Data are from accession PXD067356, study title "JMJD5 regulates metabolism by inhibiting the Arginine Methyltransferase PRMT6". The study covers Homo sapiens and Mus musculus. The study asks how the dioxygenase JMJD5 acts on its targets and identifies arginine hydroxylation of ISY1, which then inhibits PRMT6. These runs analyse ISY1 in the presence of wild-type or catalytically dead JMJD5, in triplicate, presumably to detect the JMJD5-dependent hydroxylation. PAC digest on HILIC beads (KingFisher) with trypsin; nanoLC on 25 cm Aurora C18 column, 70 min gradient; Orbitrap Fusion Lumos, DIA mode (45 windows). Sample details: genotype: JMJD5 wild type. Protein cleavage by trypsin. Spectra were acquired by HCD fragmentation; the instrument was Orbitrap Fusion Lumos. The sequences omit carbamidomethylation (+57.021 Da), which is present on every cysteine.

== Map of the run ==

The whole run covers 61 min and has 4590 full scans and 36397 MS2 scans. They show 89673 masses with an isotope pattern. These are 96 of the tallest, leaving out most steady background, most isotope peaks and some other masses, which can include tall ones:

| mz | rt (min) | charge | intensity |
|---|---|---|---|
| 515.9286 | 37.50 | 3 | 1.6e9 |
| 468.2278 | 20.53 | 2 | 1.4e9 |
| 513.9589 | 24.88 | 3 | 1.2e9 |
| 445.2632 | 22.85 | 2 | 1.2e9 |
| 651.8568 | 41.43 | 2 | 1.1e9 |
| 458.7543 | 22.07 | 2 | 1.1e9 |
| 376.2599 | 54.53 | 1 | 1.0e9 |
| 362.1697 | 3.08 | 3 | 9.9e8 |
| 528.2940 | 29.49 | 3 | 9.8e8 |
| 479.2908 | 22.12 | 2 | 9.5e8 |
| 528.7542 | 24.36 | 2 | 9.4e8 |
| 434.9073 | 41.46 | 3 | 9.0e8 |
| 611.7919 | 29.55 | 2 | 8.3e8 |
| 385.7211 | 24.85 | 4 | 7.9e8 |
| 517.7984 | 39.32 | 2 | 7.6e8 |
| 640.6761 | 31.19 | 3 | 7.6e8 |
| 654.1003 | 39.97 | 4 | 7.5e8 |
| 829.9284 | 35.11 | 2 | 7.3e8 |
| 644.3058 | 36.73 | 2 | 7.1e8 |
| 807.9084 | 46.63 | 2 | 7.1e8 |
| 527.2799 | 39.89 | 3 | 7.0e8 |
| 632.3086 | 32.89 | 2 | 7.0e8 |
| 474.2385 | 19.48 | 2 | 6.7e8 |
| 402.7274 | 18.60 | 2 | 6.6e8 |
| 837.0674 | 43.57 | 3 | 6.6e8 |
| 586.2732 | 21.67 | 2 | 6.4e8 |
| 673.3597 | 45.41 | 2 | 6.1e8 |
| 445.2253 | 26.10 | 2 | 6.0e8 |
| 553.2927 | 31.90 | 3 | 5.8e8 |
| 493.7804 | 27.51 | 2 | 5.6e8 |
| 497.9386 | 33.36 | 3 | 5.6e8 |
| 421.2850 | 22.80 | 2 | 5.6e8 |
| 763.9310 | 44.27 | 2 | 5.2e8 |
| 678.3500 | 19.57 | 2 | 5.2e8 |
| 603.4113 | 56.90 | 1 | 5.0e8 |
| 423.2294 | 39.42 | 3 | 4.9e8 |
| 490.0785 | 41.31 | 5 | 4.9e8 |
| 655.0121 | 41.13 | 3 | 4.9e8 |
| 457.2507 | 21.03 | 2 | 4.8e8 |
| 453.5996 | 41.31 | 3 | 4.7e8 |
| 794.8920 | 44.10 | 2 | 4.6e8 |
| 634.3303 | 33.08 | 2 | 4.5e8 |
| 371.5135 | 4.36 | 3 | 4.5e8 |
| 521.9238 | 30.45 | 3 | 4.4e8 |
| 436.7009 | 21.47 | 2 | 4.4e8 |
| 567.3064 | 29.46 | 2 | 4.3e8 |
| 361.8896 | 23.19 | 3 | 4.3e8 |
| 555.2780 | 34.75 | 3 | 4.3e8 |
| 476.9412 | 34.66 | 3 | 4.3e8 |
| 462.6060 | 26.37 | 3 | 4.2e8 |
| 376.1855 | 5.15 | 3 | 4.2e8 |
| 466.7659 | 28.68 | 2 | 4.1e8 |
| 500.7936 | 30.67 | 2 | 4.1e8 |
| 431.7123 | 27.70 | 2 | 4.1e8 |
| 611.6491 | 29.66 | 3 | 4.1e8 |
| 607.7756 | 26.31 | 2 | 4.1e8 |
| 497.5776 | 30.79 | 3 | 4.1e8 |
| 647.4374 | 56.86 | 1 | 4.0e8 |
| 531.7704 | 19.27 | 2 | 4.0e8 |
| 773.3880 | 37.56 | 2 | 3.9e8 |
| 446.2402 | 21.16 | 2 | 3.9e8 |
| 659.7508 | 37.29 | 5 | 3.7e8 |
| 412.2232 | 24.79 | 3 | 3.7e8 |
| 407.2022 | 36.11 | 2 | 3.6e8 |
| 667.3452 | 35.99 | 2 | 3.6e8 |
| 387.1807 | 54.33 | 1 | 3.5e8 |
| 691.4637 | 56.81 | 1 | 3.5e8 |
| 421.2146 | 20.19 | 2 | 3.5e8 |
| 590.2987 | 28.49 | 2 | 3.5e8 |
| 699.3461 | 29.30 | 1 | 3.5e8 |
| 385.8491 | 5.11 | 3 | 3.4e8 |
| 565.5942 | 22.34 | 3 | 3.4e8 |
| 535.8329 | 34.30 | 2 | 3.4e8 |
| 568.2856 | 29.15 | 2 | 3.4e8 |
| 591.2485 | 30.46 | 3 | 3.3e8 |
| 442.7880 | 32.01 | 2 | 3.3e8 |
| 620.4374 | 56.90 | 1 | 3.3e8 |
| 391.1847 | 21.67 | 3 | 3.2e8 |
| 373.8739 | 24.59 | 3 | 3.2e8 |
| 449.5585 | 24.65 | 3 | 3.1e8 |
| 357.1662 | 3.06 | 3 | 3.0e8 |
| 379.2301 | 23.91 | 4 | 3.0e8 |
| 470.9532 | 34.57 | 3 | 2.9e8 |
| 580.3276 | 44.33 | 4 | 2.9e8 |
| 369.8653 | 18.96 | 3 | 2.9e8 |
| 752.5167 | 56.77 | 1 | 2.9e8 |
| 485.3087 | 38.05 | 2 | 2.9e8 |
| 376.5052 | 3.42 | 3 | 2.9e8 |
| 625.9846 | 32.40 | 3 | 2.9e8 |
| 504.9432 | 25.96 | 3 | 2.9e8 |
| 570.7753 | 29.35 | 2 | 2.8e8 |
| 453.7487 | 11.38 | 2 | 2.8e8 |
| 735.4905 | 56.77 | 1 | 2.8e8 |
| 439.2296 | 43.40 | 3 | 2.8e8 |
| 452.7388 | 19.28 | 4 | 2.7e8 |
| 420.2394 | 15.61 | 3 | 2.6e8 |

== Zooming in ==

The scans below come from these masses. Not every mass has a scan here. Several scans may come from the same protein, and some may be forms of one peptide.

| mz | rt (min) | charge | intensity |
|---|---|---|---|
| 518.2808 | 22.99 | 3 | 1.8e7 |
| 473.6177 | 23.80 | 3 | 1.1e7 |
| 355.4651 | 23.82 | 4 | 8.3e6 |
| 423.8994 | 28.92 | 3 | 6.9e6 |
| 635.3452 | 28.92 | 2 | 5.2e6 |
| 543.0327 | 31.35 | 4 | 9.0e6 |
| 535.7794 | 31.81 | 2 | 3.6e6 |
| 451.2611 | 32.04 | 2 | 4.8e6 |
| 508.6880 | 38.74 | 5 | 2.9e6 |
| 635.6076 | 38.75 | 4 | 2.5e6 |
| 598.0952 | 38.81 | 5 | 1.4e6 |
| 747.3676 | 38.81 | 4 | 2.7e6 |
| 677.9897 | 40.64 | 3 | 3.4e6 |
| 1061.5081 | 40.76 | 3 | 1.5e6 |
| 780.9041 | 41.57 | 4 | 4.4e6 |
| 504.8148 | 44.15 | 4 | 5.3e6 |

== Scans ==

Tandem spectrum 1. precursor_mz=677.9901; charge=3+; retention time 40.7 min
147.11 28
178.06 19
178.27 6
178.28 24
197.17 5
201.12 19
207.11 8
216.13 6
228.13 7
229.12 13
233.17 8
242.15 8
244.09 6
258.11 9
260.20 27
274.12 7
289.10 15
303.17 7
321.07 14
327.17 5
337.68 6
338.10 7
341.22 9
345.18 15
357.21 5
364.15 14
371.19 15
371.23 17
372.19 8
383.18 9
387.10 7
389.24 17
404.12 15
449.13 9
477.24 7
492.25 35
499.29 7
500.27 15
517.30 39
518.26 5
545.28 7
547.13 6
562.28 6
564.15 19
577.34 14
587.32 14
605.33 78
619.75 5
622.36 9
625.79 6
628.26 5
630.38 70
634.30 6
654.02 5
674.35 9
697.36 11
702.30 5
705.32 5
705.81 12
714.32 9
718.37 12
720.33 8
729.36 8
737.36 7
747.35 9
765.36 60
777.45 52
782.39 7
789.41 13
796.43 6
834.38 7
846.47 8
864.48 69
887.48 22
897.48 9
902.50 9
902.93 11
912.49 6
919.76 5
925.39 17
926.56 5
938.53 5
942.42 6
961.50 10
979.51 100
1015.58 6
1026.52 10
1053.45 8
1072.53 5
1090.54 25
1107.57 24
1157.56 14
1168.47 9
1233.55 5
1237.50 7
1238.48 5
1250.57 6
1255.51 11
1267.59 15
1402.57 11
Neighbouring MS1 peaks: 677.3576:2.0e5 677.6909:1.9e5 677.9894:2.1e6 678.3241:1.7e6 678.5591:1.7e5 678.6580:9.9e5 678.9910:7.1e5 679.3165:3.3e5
Possible identities:
- KSEFLCCQDSFLQEIK (0.99)
Source protein: DNA-directed RNA polymerase III subunit RPC1 (POLR3A, O14802)
What each peak is: y1 (147.11), y2 (260.20), y3 (389.24), y4 (517.30), y5 (630.38), y6 (777.45), y7 (864.48), y8 (979.51), y9 (1107.57), y10 (1267.59), y10++ (634.30), y11++ (714.32), b2 (216.13), b3 (345.18), b4 (492.25), b5 (605.33), b5++ (303.17), b6 (765.36), b6++ (383.18), b7 (925.39), b8 (1053.45), b9 (1168.47), b10 (1255.51), b10++ (628.26), b11 (1402.57), y3-H2O (371.23), y4-H2O (499.29), y4-NH3 (500.27), y7-H2O (846.47), y8-H2O (961.50), y9-NH3 (1090.54), y9-H2O++ (545.28), y10-NH3 (1250.57), y10-NH3++ (625.79), y11-H2O++ (705.32), y11-NH3++ (705.81), b3-H2O (327.17), b5-H2O (587.32), b6-H2O (747.35), b10-H2O (1237.50), b10-NH3 (1238.48), a5 (577.34), a6 (737.36), internal LQ (242.15), internal QD (244.09), internal QE (258.11), internal LC (274.12), internal CQ (289.10), internal CC (321.07), internal SEF (364.15), internal LQE (371.19), internal CQD (404.12), internal CCQ (449.13), internal SEFL (477.24), internal FLQE (518.26), internal CCQD (564.15)

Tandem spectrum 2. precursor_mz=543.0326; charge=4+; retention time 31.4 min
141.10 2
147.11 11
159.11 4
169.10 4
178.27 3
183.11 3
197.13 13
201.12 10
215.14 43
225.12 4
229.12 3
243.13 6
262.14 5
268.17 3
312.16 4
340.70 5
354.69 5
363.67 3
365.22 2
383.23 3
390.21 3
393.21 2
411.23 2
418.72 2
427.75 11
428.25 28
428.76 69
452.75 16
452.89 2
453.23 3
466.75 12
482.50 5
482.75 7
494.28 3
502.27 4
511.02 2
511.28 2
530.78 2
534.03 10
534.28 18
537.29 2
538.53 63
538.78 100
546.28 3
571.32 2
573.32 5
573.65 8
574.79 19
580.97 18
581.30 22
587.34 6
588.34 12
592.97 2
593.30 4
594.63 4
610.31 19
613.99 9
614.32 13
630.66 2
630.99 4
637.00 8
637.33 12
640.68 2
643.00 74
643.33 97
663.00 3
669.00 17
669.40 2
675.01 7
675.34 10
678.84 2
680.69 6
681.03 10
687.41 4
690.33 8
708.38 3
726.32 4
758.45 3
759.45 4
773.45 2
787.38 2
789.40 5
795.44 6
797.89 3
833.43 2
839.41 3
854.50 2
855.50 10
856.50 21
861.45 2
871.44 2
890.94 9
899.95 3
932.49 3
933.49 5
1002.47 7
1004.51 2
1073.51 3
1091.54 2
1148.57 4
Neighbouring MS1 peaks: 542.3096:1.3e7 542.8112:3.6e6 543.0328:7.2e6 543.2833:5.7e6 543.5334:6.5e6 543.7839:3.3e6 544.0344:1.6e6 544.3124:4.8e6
Possible identities:
- ELSVIRDHAGSACLRELDK (0.99)
Source protein: DNA-directed RNA polymerase III subunit RPC1 (POLR3A, O14802)
What each peak is: y1 (147.11), y2 (262.14), y6 (773.45), y7 (933.49), y8 (1004.51), y9 (1091.54), y9++ (546.28), y10 (1148.57), y10++ (574.79), y11++ (610.31), y12++ (678.84), y12+++ (452.89), y15+++ (580.97), y16+++ (613.99), y17+++ (643.00), y17++++ (482.50), y18+++ (680.69), b2 (243.13), b9++ (511.28), b15++ (833.43), b18+++ (675.01), b2-H2O (225.12), b3-H2O (312.16), b4-H2O (411.23), b7-H2O (795.44), b8-H2O (932.49), b8-H2O++ (466.75), b9-H2O++ (502.27), b10-H2O++ (530.78), a2 (215.14), p-H2O++++ (538.53), p-NH3++++ (538.78), internal LS-H2O (183.11), internal LS (201.12), internal LD (229.12), y12+++ M+1 (453.23), y17++++ M+1 (482.75), y15+++ M+1 (581.30), y16+++ M+1 (614.32), y17+++ M+1 (643.33), b18+++ M+1 (675.34), y18+++ M+1 (681.03)

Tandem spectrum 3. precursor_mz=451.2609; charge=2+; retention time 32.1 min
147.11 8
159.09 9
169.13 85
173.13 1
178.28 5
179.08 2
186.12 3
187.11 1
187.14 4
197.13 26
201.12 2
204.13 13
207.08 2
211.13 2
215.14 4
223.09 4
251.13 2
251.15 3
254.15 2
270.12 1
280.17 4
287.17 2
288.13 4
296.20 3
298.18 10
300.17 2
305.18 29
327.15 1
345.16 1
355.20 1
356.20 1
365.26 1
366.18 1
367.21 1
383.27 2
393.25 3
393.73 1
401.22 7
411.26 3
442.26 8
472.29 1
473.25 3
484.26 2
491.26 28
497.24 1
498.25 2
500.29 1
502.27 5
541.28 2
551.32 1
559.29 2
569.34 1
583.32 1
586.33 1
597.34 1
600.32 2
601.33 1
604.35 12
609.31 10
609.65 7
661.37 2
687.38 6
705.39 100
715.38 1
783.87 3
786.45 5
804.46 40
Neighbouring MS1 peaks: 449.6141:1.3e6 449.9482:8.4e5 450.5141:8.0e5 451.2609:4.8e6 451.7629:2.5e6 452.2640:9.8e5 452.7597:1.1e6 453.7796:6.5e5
Possible identities:
- PVTLWTGK (0.99)
Source protein: DNA-directed RNA polymerase III subunit RPC1 (POLR3A, O14802)
What each peak is: y1 (147.11), y2 (204.13), y3 (305.18), y4 (491.26), y5 (604.35), y6 (705.39), y7 (804.46), b2 (197.13), b3 (298.18), b4 (411.26), b5 (597.34), y2-H2O (186.12), y2-NH3 (187.11), y3-H2O (287.17), y4-H2O (473.25), y5-H2O (586.33), y6-H2O (687.38), y7-H2O (786.45), y7-H2O++ (393.73), b3-H2O (280.17), b4-H2O (393.25), a2 (169.13), a4 (383.27), a5 (569.34), p-H2O++ (442.26), internal VT-CO (173.13), internal TL-CO (187.14), internal VT (201.12), internal TL (215.14), internal WT-H2O (270.12), internal WT (288.13), internal LW (300.17), internal WTG-H2O (327.15), internal WTG (345.16), internal TLW (401.22), internal VTLW (500.29), internal TLWT (502.27), Imm-W (159.09)

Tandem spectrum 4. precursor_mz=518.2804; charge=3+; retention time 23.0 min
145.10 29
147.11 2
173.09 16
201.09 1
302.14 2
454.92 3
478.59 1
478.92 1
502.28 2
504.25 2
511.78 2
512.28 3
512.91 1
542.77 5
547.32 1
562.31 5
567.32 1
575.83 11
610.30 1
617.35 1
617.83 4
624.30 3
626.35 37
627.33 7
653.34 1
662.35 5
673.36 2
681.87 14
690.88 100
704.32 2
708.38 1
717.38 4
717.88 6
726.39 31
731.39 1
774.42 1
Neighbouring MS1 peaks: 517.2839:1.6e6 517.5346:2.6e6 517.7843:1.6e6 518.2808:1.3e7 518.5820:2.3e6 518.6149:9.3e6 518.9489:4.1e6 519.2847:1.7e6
Possible identities:
- TAETGYMQRRLVK (0.99)
Source protein: DNA-directed RNA polymerase III subunit RPC1 (POLR3A, O14802)
What each peak is: y1 (147.11), y8++ (547.32), y9++ (575.83), y10++ (626.35), y11++ (690.88), y12++ (726.39), b2 (173.09), b3 (302.14), y9-NH3++ (567.32), y10-H2O++ (617.35), y10-NH3++ (617.83), y11-H2O++ (681.87), y12-H2O++ (717.38), y12-NH3++ (717.88), a2 (145.10), p-H2O+++ (512.28), internal AE (201.09)

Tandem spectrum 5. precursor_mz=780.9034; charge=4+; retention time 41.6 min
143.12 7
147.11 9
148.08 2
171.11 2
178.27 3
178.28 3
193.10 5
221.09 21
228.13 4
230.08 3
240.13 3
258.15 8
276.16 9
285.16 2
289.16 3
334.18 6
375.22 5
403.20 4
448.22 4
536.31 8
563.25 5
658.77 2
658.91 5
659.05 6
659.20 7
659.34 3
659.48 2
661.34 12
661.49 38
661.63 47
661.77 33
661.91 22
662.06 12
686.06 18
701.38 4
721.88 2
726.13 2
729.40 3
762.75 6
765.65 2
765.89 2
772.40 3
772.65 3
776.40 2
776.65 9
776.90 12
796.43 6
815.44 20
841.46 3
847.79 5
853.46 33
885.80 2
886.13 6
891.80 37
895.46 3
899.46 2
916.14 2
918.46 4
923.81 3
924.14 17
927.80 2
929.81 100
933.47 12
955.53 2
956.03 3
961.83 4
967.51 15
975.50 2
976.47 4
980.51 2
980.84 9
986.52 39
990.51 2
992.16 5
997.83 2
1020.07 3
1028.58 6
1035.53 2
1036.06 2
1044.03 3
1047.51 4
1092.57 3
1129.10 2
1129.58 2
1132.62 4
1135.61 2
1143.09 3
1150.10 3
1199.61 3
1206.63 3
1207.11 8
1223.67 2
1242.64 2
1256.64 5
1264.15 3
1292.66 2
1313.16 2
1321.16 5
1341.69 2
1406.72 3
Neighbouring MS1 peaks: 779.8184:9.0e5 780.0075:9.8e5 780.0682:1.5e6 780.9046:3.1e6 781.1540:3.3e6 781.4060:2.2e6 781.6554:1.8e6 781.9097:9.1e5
Possible identities:
- YGINDNGTTEPRVLYQLDRITPTQVEK (0.99)
Source protein: DNA-directed RNA polymerase III subunit RPC1 (POLR3A, O14802)
What each peak is: y1 (147.11), y2 (276.16), y3 (375.22), y6 (701.38), y9++ (536.31), y17++ (1028.58), y17+++ (686.06), y19+++ (762.75), y20+++ (796.43), y21+++ (815.44), y22+++ (853.46), y23+++ (891.80), y24+++ (929.81), y25+++ (967.51), y26+++ (986.52), b2 (221.09), b3 (334.18), b4 (448.22), b5 (563.25), b24+++ (916.14), b26+++ (992.16), y2-H2O (258.15), y17-NH3++ (1020.07), a2 (193.10), p-H2O++++ (776.40), p-NH3++++ (776.65), internal GI-CO (143.12), internal GI (171.11), internal IN (228.13), internal ND (230.08), internal GIN (285.16), p-NH3++++ M+1 (776.90)

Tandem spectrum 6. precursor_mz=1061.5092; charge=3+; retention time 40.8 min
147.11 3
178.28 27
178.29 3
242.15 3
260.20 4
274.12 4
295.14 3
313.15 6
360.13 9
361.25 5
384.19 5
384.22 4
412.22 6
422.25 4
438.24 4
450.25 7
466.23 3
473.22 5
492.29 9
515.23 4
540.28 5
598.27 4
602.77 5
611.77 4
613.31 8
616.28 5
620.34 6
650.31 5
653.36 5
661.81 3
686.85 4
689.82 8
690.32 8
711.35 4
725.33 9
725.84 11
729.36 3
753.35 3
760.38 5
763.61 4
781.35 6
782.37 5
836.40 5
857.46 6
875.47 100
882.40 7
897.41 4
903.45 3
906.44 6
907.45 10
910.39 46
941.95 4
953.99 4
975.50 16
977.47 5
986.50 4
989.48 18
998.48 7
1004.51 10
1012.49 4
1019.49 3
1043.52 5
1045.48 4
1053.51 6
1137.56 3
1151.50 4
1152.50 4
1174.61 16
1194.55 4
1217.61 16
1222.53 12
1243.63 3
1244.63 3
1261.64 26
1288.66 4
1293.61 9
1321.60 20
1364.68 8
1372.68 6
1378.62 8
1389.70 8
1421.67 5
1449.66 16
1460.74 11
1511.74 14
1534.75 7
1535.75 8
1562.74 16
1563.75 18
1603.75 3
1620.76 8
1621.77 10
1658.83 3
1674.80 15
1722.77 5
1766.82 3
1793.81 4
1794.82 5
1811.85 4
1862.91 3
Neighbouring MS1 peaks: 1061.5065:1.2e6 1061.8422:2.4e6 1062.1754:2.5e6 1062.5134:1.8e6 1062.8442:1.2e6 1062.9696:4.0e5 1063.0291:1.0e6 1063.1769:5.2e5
Possible identities:
- YMRAQMEPGSAVGALCAQSIGEPGTQMTLK (0.99)
Source protein: DNA-directed RNA polymerase III subunit RPC1 (POLR3A, O14802)
What each peak is: y1 (147.11), y2 (260.20), y3 (361.25), y4 (492.29), y5 (620.34), y8 (875.47), y8++ (438.24), y9 (1004.51), y11 (1174.61), y12 (1261.64), y13 (1389.70), y14 (1460.74), y15 (1620.76), b5 (650.31), b6 (781.35), b7 (910.39), b10 (1151.50), b11 (1222.53), b11++ (611.77), b12 (1321.60), b13 (1378.62), b13++ (689.82), b14 (1449.66), b14++ (725.33), b15 (1562.74), b16 (1722.77), b17 (1793.81), b17++ (897.41), y8-H2O (857.46), y9-H2O (986.50), y10-H2O (1043.52), y12-H2O (1243.63), y12-NH3 (1244.63), y13-NH3 (1372.68), y15-NH3 (1603.75), b11-H2O++ (602.77), b23-NH3++ (1194.55), a6 (753.35), a7 (882.40), a12 (1293.61), a14 (1421.67), a15 (1534.75), internal GAL (242.15), internal LC (274.12), internal PGSA (313.15), internal CAQ (360.13), internal PGTQ (384.19), internal PGSAV (412.22), internal LCAQ (473.22), internal PGTQM (515.23), internal PGTQMT (616.28), b13++ M+1 (690.32), b14++ M+1 (725.84), b10 M+1 (1152.50), a15 M+1 (1535.75), b15 M+1 (1563.75), y15 M+1 (1621.77), b17 M+1 (1794.82)

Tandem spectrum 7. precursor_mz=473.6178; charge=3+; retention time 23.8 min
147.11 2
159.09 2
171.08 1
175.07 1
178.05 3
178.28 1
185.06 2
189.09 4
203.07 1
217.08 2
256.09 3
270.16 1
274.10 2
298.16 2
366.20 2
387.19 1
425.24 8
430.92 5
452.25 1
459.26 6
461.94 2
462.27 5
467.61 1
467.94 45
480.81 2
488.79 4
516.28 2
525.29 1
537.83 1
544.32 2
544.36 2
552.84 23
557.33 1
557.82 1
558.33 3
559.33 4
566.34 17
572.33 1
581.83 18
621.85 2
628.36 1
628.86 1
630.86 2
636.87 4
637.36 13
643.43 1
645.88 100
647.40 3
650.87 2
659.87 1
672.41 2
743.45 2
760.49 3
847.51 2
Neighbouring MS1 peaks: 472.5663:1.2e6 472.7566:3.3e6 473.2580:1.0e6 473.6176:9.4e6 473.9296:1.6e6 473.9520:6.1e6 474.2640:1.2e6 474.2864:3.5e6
Possible identities:
- KWTRGFVQRLK (0.99)
Source protein: DNA-directed RNA polymerase III subunit RPC1 (POLR3A, O14802)
What each peak is: y1 (147.11), y4 (544.36), y5 (643.43), y7 (847.51), y9++ (552.84), y10++ (645.88), y10+++ (430.92), b4 (572.33), b10++ (636.87), y9-NH3++ (544.32), y10-NH3++ (637.36), b2-NH3 (298.16), b10-NH3++ (628.36), p-H2O+++ (467.61), p-NH3+++ (467.94), Imm-W (159.09)
Further peaks fit a co-eluting peptide: DSALVPGASK, charge 2, m/z 472.76; its peaks: b2 (203.07), b3 (274.10), b4 (387.19), y5 (459.26), y6 (558.33)

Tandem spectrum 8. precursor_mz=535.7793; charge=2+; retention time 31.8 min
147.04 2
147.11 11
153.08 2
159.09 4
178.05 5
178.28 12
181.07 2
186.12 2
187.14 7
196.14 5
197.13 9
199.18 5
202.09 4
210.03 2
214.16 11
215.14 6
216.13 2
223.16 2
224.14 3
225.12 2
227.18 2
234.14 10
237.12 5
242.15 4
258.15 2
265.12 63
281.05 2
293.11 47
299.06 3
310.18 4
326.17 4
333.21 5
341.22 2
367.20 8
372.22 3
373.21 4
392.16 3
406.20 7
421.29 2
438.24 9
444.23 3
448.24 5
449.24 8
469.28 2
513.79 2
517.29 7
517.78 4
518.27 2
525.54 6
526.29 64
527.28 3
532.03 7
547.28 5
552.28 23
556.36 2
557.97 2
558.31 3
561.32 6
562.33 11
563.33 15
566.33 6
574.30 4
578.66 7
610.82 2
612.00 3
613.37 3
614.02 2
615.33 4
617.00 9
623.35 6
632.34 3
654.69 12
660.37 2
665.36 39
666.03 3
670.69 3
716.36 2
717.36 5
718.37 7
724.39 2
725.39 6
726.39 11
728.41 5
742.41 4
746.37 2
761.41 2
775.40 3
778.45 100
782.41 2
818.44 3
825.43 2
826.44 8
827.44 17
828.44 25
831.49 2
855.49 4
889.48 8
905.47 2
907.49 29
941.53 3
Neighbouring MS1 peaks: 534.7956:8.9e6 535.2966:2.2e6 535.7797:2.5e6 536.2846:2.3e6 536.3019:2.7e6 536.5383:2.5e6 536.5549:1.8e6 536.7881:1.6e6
Possible identities:
- YELLNAGYK (0.99)
Source protein: DNA-directed RNA polymerase III subunit RPC1 (POLR3A, O14802)
What each peak is: y1 (147.11), y2 (310.18), y3 (367.20), y4 (438.24), y5 (552.28), y6 (665.36), y7 (778.45), y8 (907.49), b2 (293.11), b3 (406.20), y8-H2O (889.48), a2 (265.12), internal LL-CO (199.18), internal LL (227.18), internal LLN (341.22)
Further peaks fit a co-eluting peptide: TLIEAGLPQK, charge 2, m/z 535.32; its peaks: b2 (215.14), y3 (372.22), y6 (613.37), y7 (742.41), y8 (855.49)

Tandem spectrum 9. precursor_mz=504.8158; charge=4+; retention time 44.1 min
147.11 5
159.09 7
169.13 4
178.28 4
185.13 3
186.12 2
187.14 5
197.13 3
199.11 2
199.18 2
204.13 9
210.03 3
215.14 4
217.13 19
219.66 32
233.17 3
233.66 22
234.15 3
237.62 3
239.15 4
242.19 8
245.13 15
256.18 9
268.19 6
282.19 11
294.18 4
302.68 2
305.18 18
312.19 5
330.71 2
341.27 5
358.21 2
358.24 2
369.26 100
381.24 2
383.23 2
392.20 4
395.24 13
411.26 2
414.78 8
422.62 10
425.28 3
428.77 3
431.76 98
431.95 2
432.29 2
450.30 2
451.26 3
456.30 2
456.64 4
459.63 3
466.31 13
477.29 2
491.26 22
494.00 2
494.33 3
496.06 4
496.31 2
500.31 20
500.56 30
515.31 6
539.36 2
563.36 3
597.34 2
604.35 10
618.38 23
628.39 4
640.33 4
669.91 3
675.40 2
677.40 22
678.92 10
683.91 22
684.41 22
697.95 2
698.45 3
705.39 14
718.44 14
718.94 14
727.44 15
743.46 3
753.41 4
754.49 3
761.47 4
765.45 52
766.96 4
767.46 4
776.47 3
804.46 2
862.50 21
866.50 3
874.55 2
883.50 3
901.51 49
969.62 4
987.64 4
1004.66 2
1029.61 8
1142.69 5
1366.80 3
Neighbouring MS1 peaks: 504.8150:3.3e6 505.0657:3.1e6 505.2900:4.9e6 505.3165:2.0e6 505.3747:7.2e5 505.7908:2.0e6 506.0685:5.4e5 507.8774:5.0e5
Relative to scan 3, the neutral mass is about 1114.73 Da heavier. Shared peaks include scan 3's y1, y2, y3, y4, y5, y6 and y7.
Possible identities:
- VRLPPPTILKPVTLWTGK (0.99)
Source protein: DNA-directed RNA polymerase III subunit RPC1 (POLR3A, O14802)
What each peak is: y1 (147.11), y2 (204.13), y3 (305.18), y4 (491.26), y5 (604.35), y5++ (302.68), y6 (705.39), y7 (804.46), y8 (901.51), y8++ (451.26), y9 (1029.61), y9++ (515.31), y10 (1142.69), y11++ (628.39), y12++ (678.92), y13++ (727.44), b2 (256.18), b3 (369.26), b3++ (185.13), b4 (466.31), b4++ (233.66), b5 (563.36), b5++ (282.19), b6++ (330.71), b7 (761.47), b7++ (381.24), b8 (874.55), b9 (987.64), y2-H2O (186.12), y4-NH3++ (237.62), y8-H2O (883.50), y12-H2O++ (669.91), y13-H2O++ (718.44), y14-H2O++ (766.96), b2-NH3 (239.15), b7-H2O (743.46), b8-H2O++ (428.77), b9-H2O (969.62), b13-H2O++ (697.95), b14-H2O++ (754.49), a3 (341.27), p-H2O++++ (500.31), p-NH3++++ (500.56), internal PV-CO (169.13), internal TI-CO (187.14), internal PV (197.13), internal PT (199.11), internal TI (215.14), internal LK (242.19), internal PTI-H2O (294.18), internal PTI (312.19), internal PVTL (411.26), internal PTIL (425.28), internal PVTLW (597.34), Imm-W (159.09), b13-H2O++ M+1 (698.45), y13-H2O++ M+1 (718.94), y14-H2O++ M+1 (767.46)
Further peaks fit a co-eluting peptide: FPFISLASK, charge 2, m/z 505.29; its peaks: y2 (234.15), b2 (245.13), b3 (392.20), y6 (618.38), y7 (765.45), y8 (862.50)

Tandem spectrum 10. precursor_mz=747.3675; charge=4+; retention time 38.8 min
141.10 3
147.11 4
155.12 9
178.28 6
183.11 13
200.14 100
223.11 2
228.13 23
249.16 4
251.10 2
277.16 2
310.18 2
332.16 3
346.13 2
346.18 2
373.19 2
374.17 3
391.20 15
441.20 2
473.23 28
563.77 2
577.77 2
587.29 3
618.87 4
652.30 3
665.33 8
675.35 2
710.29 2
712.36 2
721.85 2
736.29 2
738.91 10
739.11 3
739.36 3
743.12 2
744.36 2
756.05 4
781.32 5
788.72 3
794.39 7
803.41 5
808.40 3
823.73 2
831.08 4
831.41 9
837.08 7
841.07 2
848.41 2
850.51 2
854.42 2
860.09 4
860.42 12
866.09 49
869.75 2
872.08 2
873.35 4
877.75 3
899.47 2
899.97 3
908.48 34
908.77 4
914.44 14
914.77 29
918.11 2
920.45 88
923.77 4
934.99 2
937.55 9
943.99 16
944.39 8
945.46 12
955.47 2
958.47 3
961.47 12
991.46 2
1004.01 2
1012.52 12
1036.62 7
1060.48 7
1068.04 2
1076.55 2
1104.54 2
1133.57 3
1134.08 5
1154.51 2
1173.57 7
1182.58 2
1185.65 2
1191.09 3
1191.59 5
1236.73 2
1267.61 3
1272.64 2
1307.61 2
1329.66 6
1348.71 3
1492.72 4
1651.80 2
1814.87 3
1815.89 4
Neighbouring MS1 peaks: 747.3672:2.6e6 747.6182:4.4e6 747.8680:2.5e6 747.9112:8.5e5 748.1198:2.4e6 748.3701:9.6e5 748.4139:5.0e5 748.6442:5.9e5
Possible identities:
- NLYSQDNQHAPLLYGVLDHRMGTSEK (0.99)
Source protein: DNA-directed RNA polymerase III subunit RPC1 (POLR3A, O14802)
What each peak is: y1 (147.11), y6 (652.30), y7 (808.40), y8 (945.46), y8++ (473.23), y9 (1060.48), y10 (1173.57), y10++ (587.29), y11 (1272.64), y12 (1329.66), y12++ (665.33), y13 (1492.72), y14++ (803.41), y16++ (908.48), y17++ (943.99), y18++ (1012.52), y18+++ (675.35), y19++ (1076.55), y20++ (1133.57), y20+++ (756.05), y21++ (1191.09), y21+++ (794.39), y22+++ (837.08), y23+++ (866.09), y24+++ (920.45), b2 (228.13), b3 (391.20), y16-H2O++ (899.47), y16-NH3++ (899.97), y17-H2O++ (934.99), y18-NH3++ (1004.01), y19-NH3++ (1068.04), y21-NH3++ (1182.58), b3-H2O (373.19), b3-NH3 (374.17), b13-NH3++ (739.36), b17-NH3++ (955.47), a2 (200.14), p-NH3++++ (743.12), internal YS-CO (223.11), internal LY-CO (249.16), internal YS (251.10), internal LY (277.16), y20++ M+1 (1134.08), y21++ M+1 (1191.59)

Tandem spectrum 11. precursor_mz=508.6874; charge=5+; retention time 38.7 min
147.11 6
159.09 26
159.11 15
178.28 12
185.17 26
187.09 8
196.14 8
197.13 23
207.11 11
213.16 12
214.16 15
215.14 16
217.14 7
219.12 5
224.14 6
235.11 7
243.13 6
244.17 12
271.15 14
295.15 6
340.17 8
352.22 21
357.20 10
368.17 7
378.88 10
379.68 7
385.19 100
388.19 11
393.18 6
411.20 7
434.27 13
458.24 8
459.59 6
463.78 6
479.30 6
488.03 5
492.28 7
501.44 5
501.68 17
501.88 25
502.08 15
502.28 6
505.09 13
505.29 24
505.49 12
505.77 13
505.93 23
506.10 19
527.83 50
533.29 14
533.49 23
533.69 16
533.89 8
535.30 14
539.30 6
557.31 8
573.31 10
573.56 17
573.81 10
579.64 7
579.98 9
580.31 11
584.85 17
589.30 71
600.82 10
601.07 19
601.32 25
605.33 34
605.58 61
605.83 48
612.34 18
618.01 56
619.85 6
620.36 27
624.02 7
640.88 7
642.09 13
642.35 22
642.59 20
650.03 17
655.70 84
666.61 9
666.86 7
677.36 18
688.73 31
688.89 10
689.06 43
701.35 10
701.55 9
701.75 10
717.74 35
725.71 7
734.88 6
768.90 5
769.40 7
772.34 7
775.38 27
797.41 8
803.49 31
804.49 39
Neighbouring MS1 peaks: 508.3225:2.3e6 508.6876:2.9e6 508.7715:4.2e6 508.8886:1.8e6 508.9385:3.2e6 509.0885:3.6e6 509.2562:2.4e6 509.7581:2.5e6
Possible identities:
- QIFSVILRPSDDNPVRANLRTK (0.90)
Source protein: DNA-directed RNA polymerase III subunit RPC1 (POLR3A, O14802)
What each peak is: y1 (147.11), y9+++ (352.22), y10++ (584.85), y15+++ (580.31), y16+++ (618.01), y17+++ (655.70), y18+++ (688.73), y19+++ (717.74), b8++ (479.30), b9++ (527.83), b2-H2O (224.14), b4-H2O (458.24), b5-H2O (557.31), b11-H2O++ (619.85), b12-H2O++ (677.36), a2 (214.16), p-H2O^5 (505.09), p-NH3^5 (505.29), p-NH3^5 M+1 (505.49), y18+++ M+1 (689.06)

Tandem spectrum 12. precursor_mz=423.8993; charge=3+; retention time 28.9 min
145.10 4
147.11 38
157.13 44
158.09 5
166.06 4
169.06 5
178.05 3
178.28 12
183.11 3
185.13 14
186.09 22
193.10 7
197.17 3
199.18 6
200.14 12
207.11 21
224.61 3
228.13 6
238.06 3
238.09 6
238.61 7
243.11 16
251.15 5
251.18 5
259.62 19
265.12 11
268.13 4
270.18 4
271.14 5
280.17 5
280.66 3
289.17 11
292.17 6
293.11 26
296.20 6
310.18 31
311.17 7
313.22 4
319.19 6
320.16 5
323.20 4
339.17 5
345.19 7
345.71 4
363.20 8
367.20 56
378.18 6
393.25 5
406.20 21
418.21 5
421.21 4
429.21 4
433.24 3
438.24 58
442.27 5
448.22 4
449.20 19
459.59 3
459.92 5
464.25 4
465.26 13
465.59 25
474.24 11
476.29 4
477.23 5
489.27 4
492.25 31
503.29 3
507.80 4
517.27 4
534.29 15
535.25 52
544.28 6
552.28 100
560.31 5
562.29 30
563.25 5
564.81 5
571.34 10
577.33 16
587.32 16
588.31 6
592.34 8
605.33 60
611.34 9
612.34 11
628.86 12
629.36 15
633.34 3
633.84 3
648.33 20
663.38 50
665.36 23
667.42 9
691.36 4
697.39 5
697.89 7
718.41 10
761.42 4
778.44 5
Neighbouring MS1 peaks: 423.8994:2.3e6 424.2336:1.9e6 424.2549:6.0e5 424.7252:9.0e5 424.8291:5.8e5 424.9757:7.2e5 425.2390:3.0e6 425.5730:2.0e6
Compared with scan 8, the neutral mass is about 199.13 Da heavier. Shared peaks include that scan's y1, y2, y3, y4, y5, y6 and y7. Shifted by that mass: that scan's b2 to 492.25 (b4 here), b3 to 605.33 (b5 here).
Possible identities:
- AKYELLNAGYK (0.99)
Source protein: DNA-directed RNA polymerase III subunit RPC1 (POLR3A, O14802)
What each peak is: y1 (147.11), y2 (310.18), y3 (367.20), y4 (438.24), y5 (552.28), y6 (665.36), y7 (778.44), b2 (200.14), b3 (363.20), b4 (492.25), b5 (605.33), b6 (718.41), y2-H2O (292.17), y4-NH3 (421.21), y5-NH3 (535.25), y5-NH3++ (268.13), y6-NH3 (648.33), y7-NH3 (761.42), b2-NH3 (183.11), b3-H2O (345.19), b4-H2O (474.24), b5-H2O (587.32), b5-NH3 (588.31), a4 (464.25), a5 (577.33), internal NA-CO (158.09), internal NA (186.09), internal LN (228.13), internal NAG (243.11), internal YE-CO (265.12), internal YE (293.11), internal YEL (406.20), internal KYEL (534.29)

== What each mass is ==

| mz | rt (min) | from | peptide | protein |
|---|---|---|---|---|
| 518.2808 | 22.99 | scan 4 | TAETGYMQRRLVK | POLR3A |
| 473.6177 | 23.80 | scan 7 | KWTRGFVQRLK | POLR3A |
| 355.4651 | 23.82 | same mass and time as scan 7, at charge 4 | KWTRGFVQRLK | POLR3A |
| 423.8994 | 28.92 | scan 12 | AKYELLNAGYK | POLR3A |
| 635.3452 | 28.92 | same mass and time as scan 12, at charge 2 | AKYELLNAGYK | POLR3A |
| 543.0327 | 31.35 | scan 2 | ELSVIRDHAGSACLRELDK | POLR3A |
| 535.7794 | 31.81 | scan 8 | YELLNAGYK | POLR3A |
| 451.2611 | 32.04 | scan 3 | PVTLWTGK | POLR3A |
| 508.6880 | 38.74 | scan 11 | QIFSVILRPSDDNPVRANLRTK | POLR3A |
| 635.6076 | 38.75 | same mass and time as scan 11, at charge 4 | QIFSVILRPSDDNPVRANLRTK | POLR3A |
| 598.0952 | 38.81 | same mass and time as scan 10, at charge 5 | NLYSQDNQHAPLLYGVLDHRMGTSEK | POLR3A |
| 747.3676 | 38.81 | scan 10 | NLYSQDNQHAPLLYGVLDHRMGTSEK | POLR3A |
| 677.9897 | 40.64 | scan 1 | KSEFLCCQDSFLQEIK | POLR3A |
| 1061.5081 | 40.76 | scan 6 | YMRAQMEPGSAVGALCAQSIGEPGTQMTLK | POLR3A |
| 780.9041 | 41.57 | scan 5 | YGINDNGTTEPRVLYQLDRITPTQVEK | POLR3A |
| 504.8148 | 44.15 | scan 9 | VRLPPPTILKPVTLWTGK | POLR3A |

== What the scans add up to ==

- Scans 1, 2, 3, 4, 5, 6, 7, 8, 9, 10, 11 and 12: 12 peptides of DNA-directed RNA polymerase III subunit RPC1 (POLR3A, O14802). These scans cover residues 40-65, 336-346, 581-620, 712-722, 755-773, 865-877, 955-970, 987-1013 and 1022-1051 of its 1390 residues.